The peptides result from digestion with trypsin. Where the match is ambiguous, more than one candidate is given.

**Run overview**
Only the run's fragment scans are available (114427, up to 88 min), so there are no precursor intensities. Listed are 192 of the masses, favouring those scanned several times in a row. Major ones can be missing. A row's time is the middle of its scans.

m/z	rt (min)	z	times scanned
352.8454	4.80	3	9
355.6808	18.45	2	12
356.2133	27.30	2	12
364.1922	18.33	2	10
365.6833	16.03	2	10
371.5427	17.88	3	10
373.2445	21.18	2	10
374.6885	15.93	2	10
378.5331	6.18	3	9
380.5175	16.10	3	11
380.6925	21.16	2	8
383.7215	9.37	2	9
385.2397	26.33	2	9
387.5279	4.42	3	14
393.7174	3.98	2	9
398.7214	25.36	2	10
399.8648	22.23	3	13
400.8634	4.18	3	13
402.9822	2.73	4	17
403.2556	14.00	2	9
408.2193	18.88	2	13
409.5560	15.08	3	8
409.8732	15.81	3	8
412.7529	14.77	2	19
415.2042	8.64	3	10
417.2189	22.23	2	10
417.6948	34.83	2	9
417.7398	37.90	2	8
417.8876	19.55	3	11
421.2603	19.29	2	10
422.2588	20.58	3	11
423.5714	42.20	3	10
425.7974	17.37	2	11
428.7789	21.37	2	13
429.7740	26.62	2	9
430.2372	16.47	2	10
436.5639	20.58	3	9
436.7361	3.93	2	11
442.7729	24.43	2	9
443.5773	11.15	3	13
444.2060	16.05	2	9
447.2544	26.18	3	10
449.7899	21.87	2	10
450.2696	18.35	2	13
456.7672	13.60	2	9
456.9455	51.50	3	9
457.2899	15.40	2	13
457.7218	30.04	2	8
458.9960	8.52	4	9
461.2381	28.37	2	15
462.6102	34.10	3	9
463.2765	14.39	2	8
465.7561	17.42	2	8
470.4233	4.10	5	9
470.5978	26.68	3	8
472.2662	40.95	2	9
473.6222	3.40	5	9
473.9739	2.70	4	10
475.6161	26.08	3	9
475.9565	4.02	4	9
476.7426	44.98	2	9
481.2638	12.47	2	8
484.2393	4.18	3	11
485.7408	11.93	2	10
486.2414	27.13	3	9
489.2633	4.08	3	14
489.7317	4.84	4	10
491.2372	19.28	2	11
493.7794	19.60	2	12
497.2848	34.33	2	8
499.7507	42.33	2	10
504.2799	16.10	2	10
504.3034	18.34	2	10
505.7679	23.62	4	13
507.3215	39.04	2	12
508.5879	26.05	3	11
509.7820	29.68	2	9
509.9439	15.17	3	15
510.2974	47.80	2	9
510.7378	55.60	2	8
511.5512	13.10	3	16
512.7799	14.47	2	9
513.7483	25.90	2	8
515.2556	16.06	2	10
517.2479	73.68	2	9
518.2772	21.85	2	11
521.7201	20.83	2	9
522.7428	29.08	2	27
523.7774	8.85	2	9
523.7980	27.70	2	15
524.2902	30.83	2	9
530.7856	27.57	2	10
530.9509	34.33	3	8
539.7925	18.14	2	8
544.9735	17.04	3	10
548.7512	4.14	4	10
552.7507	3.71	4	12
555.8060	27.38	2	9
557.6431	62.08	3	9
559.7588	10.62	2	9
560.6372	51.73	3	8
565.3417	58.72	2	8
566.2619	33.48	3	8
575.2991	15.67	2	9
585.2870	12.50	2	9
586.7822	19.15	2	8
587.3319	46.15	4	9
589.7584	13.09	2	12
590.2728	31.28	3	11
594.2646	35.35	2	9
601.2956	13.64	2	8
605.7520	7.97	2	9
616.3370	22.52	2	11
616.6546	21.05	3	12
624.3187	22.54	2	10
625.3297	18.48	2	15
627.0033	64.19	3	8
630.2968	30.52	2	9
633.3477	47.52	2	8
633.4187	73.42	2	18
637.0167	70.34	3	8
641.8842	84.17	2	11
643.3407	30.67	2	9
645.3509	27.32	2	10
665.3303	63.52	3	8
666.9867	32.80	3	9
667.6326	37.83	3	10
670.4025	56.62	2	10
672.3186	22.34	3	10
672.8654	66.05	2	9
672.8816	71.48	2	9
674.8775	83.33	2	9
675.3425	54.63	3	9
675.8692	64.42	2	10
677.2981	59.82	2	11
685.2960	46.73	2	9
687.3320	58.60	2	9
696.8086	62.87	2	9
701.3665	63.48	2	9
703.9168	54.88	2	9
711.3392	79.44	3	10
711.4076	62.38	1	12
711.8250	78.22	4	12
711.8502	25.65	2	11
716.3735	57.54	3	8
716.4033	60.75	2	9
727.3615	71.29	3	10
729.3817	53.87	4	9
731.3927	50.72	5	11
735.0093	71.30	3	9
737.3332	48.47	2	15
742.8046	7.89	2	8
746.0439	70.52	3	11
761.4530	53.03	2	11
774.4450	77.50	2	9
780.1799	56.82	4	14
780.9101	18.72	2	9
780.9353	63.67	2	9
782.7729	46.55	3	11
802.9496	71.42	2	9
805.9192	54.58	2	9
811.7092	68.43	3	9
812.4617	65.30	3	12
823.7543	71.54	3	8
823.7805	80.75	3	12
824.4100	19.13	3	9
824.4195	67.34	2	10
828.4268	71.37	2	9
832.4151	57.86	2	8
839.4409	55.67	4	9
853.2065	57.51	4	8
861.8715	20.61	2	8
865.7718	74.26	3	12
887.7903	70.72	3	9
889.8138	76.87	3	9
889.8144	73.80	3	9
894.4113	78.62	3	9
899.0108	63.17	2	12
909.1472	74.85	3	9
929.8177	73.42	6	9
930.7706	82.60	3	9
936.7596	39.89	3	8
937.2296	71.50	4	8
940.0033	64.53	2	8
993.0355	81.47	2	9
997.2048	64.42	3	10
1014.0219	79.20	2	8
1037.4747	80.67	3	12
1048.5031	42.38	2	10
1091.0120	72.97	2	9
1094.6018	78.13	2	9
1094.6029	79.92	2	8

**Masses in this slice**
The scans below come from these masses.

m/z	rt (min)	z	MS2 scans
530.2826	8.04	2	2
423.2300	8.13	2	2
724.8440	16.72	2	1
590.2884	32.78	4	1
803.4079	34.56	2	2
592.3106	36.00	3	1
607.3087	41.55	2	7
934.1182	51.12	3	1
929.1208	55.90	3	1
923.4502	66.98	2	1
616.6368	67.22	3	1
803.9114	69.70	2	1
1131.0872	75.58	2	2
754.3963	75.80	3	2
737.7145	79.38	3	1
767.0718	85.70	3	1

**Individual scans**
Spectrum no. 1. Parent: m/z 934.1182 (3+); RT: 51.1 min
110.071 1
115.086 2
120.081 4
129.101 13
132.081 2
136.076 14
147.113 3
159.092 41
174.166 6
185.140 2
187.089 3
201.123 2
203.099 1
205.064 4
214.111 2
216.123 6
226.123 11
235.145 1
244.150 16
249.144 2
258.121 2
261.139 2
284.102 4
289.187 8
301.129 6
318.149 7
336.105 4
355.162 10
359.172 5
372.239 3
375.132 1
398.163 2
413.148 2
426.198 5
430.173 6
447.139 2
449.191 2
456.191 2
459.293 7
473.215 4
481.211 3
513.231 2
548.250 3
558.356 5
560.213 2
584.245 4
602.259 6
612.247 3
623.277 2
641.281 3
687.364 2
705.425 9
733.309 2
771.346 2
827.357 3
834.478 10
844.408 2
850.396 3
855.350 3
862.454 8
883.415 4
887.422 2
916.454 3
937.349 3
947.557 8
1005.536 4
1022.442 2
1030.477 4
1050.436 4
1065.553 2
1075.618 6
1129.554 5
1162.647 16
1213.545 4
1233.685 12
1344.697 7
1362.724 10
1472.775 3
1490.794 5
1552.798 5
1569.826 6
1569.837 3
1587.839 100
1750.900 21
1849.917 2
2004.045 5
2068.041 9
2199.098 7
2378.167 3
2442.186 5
Marked peaks: F immonium (120.081) | Y immonium (136.076) | y1 (147.113) | W immonium (159.092) | GM[Oxidation] internal (205.064) | AW internal (258.121) | WN internal (301.129) | GM[Oxidation]L internal (318.149) | MGM[Oxidation] internal (336.105) | PQE internal (355.162) | b3 (359.172) | NEM internal (375.132) | PQEA internal (426.198) | WNE internal (430.173) | MGM[Oxidation]L internal (449.191) | b4-NH3 (456.191) | y4 (459.293) | b4 (473.215) | GM[Oxidation]LY internal (481.211) | PQEAS internal (513.231) | y5 (558.356) | b5-H2O (584.245) | b5 (602.259) | y6 (705.425) | b6 (733.309) | y7 (834.478) | b8 (937.349) | y8 (947.557) | a9 (1022.442) | b9 (1050.436) | y9 (1075.618) | y10 (1162.647) | y11 (1233.685) | y12-H2O (1344.697) | y12 (1362.724) | y13-H2O (1472.775) | y13 (1490.794) | y14-H2O (1569.826) | y14 (1587.839) | y15 (1750.900) | y18-CH4SO (2004.045) | y18 (2068.041) | y19 (2199.098) | y21-CH4SO (2378.167) | y21 (2442.186)
Suggested sequence: TAWNEMGM[Oxidation]LYPQEASQLEFVSKPK
Probability correct: 90%
Alternatives: TAWNEM[Oxidation]GMLYPQEASQLEFVSKPK (5%)

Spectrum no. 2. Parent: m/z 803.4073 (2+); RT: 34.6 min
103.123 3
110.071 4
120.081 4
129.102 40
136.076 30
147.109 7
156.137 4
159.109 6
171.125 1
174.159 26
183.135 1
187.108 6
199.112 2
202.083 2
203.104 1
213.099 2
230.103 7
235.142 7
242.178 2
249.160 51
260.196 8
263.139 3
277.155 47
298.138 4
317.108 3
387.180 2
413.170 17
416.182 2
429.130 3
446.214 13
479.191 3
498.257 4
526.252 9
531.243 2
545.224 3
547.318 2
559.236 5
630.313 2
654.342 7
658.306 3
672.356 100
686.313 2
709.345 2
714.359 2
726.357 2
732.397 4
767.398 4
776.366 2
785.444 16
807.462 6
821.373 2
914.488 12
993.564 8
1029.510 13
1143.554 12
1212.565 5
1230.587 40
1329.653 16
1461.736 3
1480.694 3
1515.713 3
Marked peaks: y1-H2O (129.102) | Y immonium (136.076) | VS internal (187.108) | SN internal (202.083) | a2 (249.160) | y2 (260.196) | YV internal (263.139) | b2 (277.155) | PEA internal (298.138) | SND internal (317.108) | PEAD internal (413.170) | PEADL internal (526.252) | y6-H2O (654.342) | y6 (672.356) | y7 (785.444) | b7 (821.373) | y8 (914.488) | y9 (1029.510) | y10 (1143.554) | y11-H2O (1212.565) | y11 (1230.587) | y12 (1329.653)
Suggested sequence: LYVSNDEIPEADLK
Probability correct: 99%

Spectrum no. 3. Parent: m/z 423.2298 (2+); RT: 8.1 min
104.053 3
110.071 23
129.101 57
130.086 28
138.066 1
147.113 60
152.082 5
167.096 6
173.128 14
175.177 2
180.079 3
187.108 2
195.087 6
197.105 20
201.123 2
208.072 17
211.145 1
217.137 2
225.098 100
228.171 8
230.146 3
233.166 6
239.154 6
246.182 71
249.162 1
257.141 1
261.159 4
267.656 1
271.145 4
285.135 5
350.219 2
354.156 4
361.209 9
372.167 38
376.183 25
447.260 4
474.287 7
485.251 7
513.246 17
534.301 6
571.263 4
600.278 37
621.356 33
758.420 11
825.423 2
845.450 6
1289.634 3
Marked peaks: H immonium (110.071) | y1-H2O (129.101) | y1-NH3 (130.086) | y1 (147.113) | a2 (197.105) | b2 (225.098) | y2-H2O (228.171) | FL-CO internal (233.166) | y2 (246.182) | HF-CO internal (257.141) | FL internal (261.159) | HF internal (285.135) | b3-H2O (354.156) | y3 (361.209) | b3 (372.167) | y4 (474.287) | b4 (485.251) | HFLD internal (513.246) | b5 (600.278) | y5 (621.356) | y6 (758.420) | p (845.450)
Suggested sequence: SHFLDVK
Probability correct: 50%
Alternatives: SHFIDVK (50%)

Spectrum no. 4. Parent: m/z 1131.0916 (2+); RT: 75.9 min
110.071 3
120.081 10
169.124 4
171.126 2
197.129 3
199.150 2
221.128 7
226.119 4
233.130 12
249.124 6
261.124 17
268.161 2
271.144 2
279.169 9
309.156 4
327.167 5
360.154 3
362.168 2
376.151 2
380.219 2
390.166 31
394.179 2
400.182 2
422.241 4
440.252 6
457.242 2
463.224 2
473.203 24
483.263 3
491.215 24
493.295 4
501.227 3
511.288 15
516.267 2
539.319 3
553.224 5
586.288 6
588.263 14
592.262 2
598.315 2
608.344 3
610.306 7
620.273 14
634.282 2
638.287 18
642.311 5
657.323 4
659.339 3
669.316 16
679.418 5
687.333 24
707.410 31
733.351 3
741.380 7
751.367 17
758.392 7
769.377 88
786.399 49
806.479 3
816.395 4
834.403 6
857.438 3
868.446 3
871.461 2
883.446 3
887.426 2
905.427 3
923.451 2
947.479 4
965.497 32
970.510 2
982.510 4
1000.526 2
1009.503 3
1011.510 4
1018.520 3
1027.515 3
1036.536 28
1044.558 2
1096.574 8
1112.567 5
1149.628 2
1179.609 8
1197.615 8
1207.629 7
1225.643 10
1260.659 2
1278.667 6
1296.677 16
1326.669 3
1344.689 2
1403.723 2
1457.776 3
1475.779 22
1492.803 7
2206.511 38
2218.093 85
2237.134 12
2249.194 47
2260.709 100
Marked peaks: F immonium (120.081) | y2 (279.169) | PQT-H2O internal (309.156) | PQT internal (327.167) | y3 (380.219) | PYE internal (390.166) | EGNV internal (400.182) | PQTL internal (440.252) | PVPY internal (457.242) | PYET internal (491.215) | PQTLA internal (511.288) | b5 (516.267) | PVPYE internal (586.288) | PQTLAP internal (608.344) | PYETF internal (638.287) | a7 (659.339) | b7-H2O (669.316) | b7 (687.333) | y6-H2O (751.367) | y6 (769.377) | b8 (786.399) | y7 (868.446) | b9 (883.446) | y8 (965.497) | b10 (1011.510) | y9-H2O (1018.520) | y9 (1036.536) | b11 (1112.567) | y10 (1149.628) | b12-H2O (1207.629) | b12 (1225.643) | b13-H2O (1278.667) | b13 (1296.677) | y13-H2O (1457.776) | y13 (1475.779) | b15 (1492.803)
Suggested sequence: VVSTEGNVPQTLAPVPYETFI
Probability correct: 99%

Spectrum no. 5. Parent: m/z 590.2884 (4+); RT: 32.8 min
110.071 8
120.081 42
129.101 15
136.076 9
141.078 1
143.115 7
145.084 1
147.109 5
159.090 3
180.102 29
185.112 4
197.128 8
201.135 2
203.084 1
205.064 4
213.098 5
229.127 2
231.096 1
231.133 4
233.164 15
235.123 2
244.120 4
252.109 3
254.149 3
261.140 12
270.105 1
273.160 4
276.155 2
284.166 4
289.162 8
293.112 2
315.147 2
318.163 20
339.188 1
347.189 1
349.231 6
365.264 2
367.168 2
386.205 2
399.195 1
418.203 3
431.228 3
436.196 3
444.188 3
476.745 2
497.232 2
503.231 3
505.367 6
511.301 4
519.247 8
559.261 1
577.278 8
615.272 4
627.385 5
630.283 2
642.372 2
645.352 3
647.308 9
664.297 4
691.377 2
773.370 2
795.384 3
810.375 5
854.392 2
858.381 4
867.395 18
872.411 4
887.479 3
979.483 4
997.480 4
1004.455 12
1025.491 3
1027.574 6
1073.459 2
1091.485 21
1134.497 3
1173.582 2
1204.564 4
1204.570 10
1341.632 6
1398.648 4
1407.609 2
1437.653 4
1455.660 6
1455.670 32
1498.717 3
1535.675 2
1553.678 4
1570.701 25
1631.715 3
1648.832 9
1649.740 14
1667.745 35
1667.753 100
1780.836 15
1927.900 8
Marked peaks: H immonium (110.071) | F immonium (120.081) | Y immonium (136.076) | y2++ (145.084) | b2-CH4SO (197.128) | M[Oxidation]G internal (205.064) | TE internal (231.096) | GGH internal (252.109) | b3-CH4SO (254.149) | y2 (289.162) | y3 (418.203) | b4 (431.228) | y4 (519.247) | b6-CH4SO (627.385) | y5-NH3 (630.283) | y5 (647.308) | b6 (691.377) | y6 (810.375) | y7 (867.395) | y8 (1004.455) | y9 (1091.485) | y10 (1204.570) | y11 (1341.632) | y12 (1398.648) | y13-H2O (1437.653) | y13 (1455.670) | y14-NH3 (1553.678) | y14 (1570.701) | y15-H2O (1649.740) | y15 (1667.753) | y16 (1780.836) | y17 (1927.900)
Suggested sequence: LM[Oxidation]GLFLPDGGHLSHGYQTENR
Probability correct: 99%
Further peaks fit a co-eluting peptide: IFTSDADFSGITDDHK, charge 3, m/z 590.27; its peaks: y3 (399.195) | y5 (615.272) | y8 (872.411) | y10 (1134.497) | y13 (1407.609)

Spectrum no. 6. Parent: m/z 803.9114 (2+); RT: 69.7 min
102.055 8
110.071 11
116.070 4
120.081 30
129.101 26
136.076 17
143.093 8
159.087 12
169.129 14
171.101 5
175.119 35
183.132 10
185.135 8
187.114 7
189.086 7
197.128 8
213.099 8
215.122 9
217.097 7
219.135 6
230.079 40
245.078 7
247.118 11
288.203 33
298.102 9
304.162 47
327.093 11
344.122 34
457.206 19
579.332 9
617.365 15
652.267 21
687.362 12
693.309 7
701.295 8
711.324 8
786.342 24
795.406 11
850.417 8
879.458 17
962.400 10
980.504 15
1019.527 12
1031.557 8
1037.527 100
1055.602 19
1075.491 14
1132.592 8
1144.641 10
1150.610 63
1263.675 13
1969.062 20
Marked peaks: F immonium (120.081) | y1 (175.119) | b2 (230.079) | y2 (288.203) | b3-NH3 (327.093) | b3 (344.122) | b4 (457.206) | y5 (617.365) | b7-NH3 (711.324) | y7 (879.458) | y8 (980.504) | y9-H2O (1019.527) | y9 (1037.527) | y10-H2O (1132.592) | y10 (1150.610)
Suggested sequence: DNNLLGTFDLTDIR
Probability correct: 99%

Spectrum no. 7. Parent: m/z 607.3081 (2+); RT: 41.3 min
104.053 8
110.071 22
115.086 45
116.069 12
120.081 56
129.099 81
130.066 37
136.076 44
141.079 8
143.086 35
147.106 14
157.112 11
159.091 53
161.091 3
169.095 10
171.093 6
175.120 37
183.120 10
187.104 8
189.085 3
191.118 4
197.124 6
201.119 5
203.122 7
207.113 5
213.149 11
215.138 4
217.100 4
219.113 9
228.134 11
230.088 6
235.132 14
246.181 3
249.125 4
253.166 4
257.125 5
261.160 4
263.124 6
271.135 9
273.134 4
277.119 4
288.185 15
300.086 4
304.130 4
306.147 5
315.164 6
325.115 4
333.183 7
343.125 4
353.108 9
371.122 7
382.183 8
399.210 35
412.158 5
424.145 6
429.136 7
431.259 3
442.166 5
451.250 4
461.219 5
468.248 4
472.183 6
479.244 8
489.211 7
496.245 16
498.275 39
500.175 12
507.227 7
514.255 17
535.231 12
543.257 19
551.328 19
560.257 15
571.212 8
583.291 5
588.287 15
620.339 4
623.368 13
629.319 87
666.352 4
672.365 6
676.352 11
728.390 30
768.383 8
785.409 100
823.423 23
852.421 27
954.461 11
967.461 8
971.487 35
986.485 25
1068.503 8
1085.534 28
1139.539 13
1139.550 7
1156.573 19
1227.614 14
Marked peaks: F immonium (120.081) | Y immonium (136.076) | b3 (228.134) | y2 (246.181) | y6 (676.352) | y7 (823.423) | y8 (986.485) | y9 (1085.534) | y10-NH3 (1139.550) | y10 (1156.573)
Suggested sequence: GAVYFDIDSVK
Probability correct: 95%

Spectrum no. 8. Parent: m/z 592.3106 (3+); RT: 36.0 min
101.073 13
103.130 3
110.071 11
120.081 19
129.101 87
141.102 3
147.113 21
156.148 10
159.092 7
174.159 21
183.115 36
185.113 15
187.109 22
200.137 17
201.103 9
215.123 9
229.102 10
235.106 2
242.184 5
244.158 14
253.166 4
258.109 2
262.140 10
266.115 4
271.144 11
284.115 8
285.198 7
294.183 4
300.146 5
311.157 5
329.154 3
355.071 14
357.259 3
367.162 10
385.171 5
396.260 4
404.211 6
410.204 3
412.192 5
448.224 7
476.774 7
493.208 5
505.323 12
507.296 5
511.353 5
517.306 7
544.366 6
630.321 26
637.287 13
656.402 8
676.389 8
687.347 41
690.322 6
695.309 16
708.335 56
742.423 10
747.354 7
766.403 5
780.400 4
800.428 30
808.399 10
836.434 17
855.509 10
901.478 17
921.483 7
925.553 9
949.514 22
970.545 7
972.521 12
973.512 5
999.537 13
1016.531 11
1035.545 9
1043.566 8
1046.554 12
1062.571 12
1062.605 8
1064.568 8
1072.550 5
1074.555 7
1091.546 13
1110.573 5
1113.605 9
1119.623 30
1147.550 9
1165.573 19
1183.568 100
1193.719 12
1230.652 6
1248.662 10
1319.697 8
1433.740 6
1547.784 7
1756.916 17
Marked peaks: y1-H2O (129.101) | y1 (147.113) | W immonium (159.092) | a2 (200.137) | AEG internal (258.109) | y2 (262.140) | y6-NH3++ (410.204) | y3 (448.224) | y5-H2O (690.322) | b7-H2O (695.309) | y5 (708.335) | b8-H2O (808.399) | y6 (836.434) | b9-H2O (921.483) | y7 (949.514) | y8 (1062.605) | y9 (1119.623) | y10-H2O (1230.652) | y10 (1248.662) | y11 (1319.697) | y12 (1433.740) | y13 (1547.784)
Suggested sequence: QVNNAEGILKPYWDK
Probability correct: 99%
Further peaks fit a co-eluting peptide: DPATLPWGAEK, charge 2, m/z 592.80; its peaks: b4 (385.171) | y4 (404.211) | y6 (687.347) | y7 (800.428) | y8 (901.478) | y9 (972.521)

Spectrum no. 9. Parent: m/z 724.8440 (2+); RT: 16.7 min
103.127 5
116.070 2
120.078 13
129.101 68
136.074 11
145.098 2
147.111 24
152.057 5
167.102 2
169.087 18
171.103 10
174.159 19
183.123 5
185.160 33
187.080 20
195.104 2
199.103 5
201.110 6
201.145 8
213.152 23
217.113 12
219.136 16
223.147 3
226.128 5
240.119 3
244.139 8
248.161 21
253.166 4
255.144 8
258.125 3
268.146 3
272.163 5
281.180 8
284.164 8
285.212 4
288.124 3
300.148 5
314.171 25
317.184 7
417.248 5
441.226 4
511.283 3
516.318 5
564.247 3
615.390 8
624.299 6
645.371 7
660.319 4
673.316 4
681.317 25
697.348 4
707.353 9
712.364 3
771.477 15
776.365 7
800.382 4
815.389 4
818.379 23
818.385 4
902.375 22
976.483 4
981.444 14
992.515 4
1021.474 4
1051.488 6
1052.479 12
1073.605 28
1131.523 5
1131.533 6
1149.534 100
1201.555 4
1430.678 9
Marked peaks: y1-H2O (129.101) | Y immonium (136.074) | y1 (147.111) | y2 (248.161) | a3 (272.163) | y6 (624.299) | y13++ (660.319) | y7 (681.317) | y8 (818.379) | y9 (981.444) | y10 (1052.479) | y11-H2O (1131.523) | y11 (1149.534)
Suggested sequence: EGIPAYHGFGGN[Deamidated]TK
Probability correct: 90%

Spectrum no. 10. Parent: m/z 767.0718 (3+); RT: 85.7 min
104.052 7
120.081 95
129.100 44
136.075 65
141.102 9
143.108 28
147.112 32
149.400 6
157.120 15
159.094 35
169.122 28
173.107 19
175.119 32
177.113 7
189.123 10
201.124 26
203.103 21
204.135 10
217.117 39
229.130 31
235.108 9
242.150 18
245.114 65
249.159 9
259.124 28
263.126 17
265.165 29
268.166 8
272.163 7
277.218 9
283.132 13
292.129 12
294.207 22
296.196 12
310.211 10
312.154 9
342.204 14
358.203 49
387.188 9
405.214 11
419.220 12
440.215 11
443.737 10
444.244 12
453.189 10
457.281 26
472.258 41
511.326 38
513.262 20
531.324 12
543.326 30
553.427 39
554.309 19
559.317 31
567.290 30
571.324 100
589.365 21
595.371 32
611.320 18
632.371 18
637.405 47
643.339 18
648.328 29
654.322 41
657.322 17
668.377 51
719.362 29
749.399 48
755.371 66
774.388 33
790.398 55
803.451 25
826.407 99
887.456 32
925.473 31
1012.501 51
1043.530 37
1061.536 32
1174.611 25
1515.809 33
Marked peaks: M immonium (104.052) | F immonium (120.081) | y1 (175.119) | VAT internal (272.163) | SGF internal (292.129) | y5 (567.290) | y12-NH3++ (611.320) | b6 (643.339) | y6 (654.322) | y7 (755.371) | b7 (774.388) | y8 (826.407) | y9 (925.473) | y10 (1012.501) | b10-H2O (1043.530) | b10 (1061.536) | b11 (1174.611)
Suggested sequence: FPPSLTMLSSILSVATSGFTSR
Probability correct: 99%

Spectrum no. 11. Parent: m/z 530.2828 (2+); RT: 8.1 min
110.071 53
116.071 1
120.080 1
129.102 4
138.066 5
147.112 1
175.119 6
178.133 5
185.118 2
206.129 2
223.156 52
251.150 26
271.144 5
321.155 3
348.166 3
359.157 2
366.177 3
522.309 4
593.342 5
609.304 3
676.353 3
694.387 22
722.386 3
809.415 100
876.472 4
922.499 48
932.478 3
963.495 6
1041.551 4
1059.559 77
Marked peaks: H immonium (110.071) | y1 (175.119) | a2 (223.156) | b2 (251.150) | y2-NH3 (321.155) | b3-H2O (348.166) | DTAA internal (359.157) | b3 (366.177) | y4 (522.309) | y5 (593.342) | b6 (609.304) | y6 (694.387) | b7 (722.386) | y7 (809.415) | y8 (922.499) | p (1059.559)
Suggested sequence: HIDTAAIYR
Probability correct: 99%

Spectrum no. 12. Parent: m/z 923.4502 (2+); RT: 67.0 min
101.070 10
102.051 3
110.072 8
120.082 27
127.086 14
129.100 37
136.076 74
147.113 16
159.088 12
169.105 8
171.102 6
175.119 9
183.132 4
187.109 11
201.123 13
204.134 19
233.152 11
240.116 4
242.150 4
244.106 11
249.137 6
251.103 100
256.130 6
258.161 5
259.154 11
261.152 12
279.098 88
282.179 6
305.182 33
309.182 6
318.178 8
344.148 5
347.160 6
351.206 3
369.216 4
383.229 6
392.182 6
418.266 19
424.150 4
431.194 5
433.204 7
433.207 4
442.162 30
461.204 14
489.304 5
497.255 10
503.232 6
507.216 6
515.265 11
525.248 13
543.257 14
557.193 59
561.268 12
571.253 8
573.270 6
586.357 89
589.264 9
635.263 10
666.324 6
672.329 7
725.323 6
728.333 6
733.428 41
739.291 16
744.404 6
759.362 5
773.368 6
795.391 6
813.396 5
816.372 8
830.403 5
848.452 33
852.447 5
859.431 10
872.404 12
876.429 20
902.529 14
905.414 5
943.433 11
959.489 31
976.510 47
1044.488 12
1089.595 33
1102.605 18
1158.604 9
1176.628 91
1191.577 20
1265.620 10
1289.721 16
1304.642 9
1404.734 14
Marked peaks: Q immonium (101.070) | F immonium (120.082) | Y immonium (136.076) | y1 (147.113) | y2-NH3 (187.109) | IS internal (201.123) | y2 (204.134) | IQ internal (242.150) | a2 (251.103) | b2 (279.098) | y3 (305.182) | PALT internal (383.229) | YDI internal (392.182) | y4 (418.266) | b3-H2O (424.150) | DFPA internal (431.194) | b3 (442.162) | y5 (489.304) | b4 (557.193) | y6 (586.357) | y7 (733.428) | b6-H2O (739.291) | y8 (848.452) | y9-NH3 (959.489) | y9 (976.510) | y10 (1089.595) | y11 (1176.628) | y12 (1289.721) | y13 (1404.734)
Suggested sequence: DYYDISIQDFPALTGK
Probability correct: 99%

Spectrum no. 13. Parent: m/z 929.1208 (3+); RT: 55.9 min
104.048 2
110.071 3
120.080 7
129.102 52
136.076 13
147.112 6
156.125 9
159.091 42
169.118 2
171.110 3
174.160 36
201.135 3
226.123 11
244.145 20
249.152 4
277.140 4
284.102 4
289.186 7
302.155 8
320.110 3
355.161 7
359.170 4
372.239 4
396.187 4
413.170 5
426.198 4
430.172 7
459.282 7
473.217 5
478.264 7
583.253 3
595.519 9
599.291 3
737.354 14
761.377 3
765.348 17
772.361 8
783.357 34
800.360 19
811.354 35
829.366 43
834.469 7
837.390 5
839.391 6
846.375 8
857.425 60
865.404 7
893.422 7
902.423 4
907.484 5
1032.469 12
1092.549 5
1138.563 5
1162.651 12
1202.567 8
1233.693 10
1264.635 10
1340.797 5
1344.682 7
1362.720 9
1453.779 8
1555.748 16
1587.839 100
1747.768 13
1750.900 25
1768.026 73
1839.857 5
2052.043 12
Marked peaks: F immonium (120.080) | y1-H2O (129.102) | Y immonium (136.076) | y1 (147.112) | W immonium (159.091) | GML internal (302.155) | MGM internal (320.110) | PQE internal (355.161) | b3 (359.170) | PQEA internal (426.198) | WNE internal (430.172) | b4 (473.217) | y7 (834.469) | y10 (1162.651) | y11 (1233.693) | y12 (1362.720) | y14 (1587.839) | y15 (1750.900) | y18 (2052.043)
Suggested sequence: TAWNEMGMLYPQEASQLEFVSKPK as its M+1 isotope
Probability correct: 90%

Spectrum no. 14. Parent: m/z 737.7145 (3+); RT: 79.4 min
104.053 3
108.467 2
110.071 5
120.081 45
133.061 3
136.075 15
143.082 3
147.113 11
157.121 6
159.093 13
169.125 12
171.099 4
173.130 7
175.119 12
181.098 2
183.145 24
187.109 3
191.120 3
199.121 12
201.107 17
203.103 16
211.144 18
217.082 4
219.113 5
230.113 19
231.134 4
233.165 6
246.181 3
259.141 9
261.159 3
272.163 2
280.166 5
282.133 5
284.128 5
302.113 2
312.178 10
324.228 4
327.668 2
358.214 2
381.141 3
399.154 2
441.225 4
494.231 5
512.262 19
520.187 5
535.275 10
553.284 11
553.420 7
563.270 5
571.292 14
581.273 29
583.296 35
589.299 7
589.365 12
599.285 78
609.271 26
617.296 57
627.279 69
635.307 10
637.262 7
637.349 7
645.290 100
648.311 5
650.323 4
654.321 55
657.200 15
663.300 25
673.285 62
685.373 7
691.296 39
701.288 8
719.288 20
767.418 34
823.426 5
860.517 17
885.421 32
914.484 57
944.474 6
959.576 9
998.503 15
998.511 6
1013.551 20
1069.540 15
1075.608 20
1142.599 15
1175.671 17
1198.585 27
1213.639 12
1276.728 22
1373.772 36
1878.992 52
Marked peaks: H immonium (110.071) | F immonium (120.081) | y1 (175.119) | b2 (211.144) | y2 (312.178) | b3 (324.228) | y6++ (327.668) | y3 (441.225) | y4 (512.262) | y5 (583.296) | y7 (767.418) | b8 (885.421) | y8 (914.484) | b9 (998.503) | y9 (1013.551) | b10 (1069.540) | y10 (1142.599) | b11 (1198.585) | y11 (1213.639)
Suggested sequence: PLLTEDTDLAEVFLAAAEHR
Probability correct: 99%

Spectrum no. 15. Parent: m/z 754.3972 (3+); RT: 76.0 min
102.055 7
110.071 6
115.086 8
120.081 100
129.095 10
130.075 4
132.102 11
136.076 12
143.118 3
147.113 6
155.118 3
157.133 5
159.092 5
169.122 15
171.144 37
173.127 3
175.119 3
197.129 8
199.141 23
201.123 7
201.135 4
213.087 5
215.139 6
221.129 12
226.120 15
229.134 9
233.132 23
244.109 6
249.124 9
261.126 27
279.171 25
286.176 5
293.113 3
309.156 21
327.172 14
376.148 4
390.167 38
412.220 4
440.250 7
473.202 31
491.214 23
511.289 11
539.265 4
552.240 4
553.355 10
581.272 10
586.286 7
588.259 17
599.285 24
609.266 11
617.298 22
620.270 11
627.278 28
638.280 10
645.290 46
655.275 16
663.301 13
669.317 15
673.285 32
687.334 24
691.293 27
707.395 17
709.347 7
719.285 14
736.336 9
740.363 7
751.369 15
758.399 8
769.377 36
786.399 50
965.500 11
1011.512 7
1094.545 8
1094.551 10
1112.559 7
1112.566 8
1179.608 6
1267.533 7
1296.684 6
Same neutral mass as scan 4, in a different charge state and at about the same time. The peaks in common include that scan's b7, b8, b10, b11, b13, y2, y6 and y8.
Marked peaks: E immonium (102.055) | F immonium (120.081) | y1 (132.102) | Y immonium (136.076) | y2 (279.171) | b3 (286.176) | PYE internal (390.167) | PQTL internal (440.250) | PYET internal (491.214) | PQTLA internal (511.289) | PVPYE internal (586.286) | PYETF internal (638.280) | b7-H2O (669.317) | b7 (687.334) | y6-H2O (751.369) | y6 (769.377) | b8 (786.399) | y8 (965.500) | b10 (1011.512) | b11-H2O (1094.545) | b11 (1112.559) | b13 (1296.684)
Suggested sequence: VVSTEGNVPQTLAPVPYETFI
Probability correct: 99%

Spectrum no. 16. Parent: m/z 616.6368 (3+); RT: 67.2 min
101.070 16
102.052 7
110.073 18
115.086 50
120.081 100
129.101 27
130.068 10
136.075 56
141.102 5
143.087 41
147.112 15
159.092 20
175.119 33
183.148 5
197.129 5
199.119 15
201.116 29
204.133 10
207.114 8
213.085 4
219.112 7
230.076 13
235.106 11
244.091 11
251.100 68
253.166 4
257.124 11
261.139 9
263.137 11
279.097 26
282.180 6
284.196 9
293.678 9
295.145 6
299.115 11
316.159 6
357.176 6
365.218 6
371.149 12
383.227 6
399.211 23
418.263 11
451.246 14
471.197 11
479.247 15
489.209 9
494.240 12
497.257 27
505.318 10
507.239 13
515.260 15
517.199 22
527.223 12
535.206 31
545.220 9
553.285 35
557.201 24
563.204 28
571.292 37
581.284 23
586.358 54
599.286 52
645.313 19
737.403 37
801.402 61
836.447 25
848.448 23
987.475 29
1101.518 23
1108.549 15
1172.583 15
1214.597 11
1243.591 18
Marked peaks: Q immonium (101.070) | F immonium (120.081) | y1-H2O (129.101) | Y immonium (136.075) | y1 (147.112) | y2 (204.133) | a2 (251.100) | b2 (279.097) | PAL internal (282.180) | y6++ (293.678) | IQD internal (357.176) | PALT internal (383.227) | y4 (418.263) | y6 (586.358) | y8 (848.448)
Suggested sequence: DYYDISIQDFPALTGK as its M+2 isotope
Probability correct: 75%
Alternatives: other (25%)

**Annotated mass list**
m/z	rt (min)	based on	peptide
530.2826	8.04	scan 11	HIDTAAIYR
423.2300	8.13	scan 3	SHFLDVK (I or L uncertain)
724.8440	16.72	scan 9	EGIPAYHGFGGN[Deamidated]TK
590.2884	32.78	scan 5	LM[Oxidation]GLFLPDGGHLSHGYQTENR
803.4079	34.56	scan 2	LYVSNDEIPEADLK
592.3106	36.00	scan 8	QVNNAEGILKPYWDK
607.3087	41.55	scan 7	GAVYFDIDSVK
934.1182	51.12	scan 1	TAWNEMGM[Oxidation]LYPQEASQLEFVSKPK (site uncertain)
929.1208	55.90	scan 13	TAWNEMGMLYPQEASQLEFVSKPK as its M+1 isotope
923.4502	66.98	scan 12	DYYDISIQDFPALTGK
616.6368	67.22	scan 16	DYYDISIQDFPALTGK as its M+2 isotope (uncertain)
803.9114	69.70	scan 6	DNNLLGTFDLTDIR
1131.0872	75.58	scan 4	VVSTEGNVPQTLAPVPYETFI
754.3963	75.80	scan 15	VVSTEGNVPQTLAPVPYETFI
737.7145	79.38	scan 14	PLLTEDTDLAEVFLAAAEHR
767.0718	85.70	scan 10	FPPSLTMLSSILSVATSGFTSR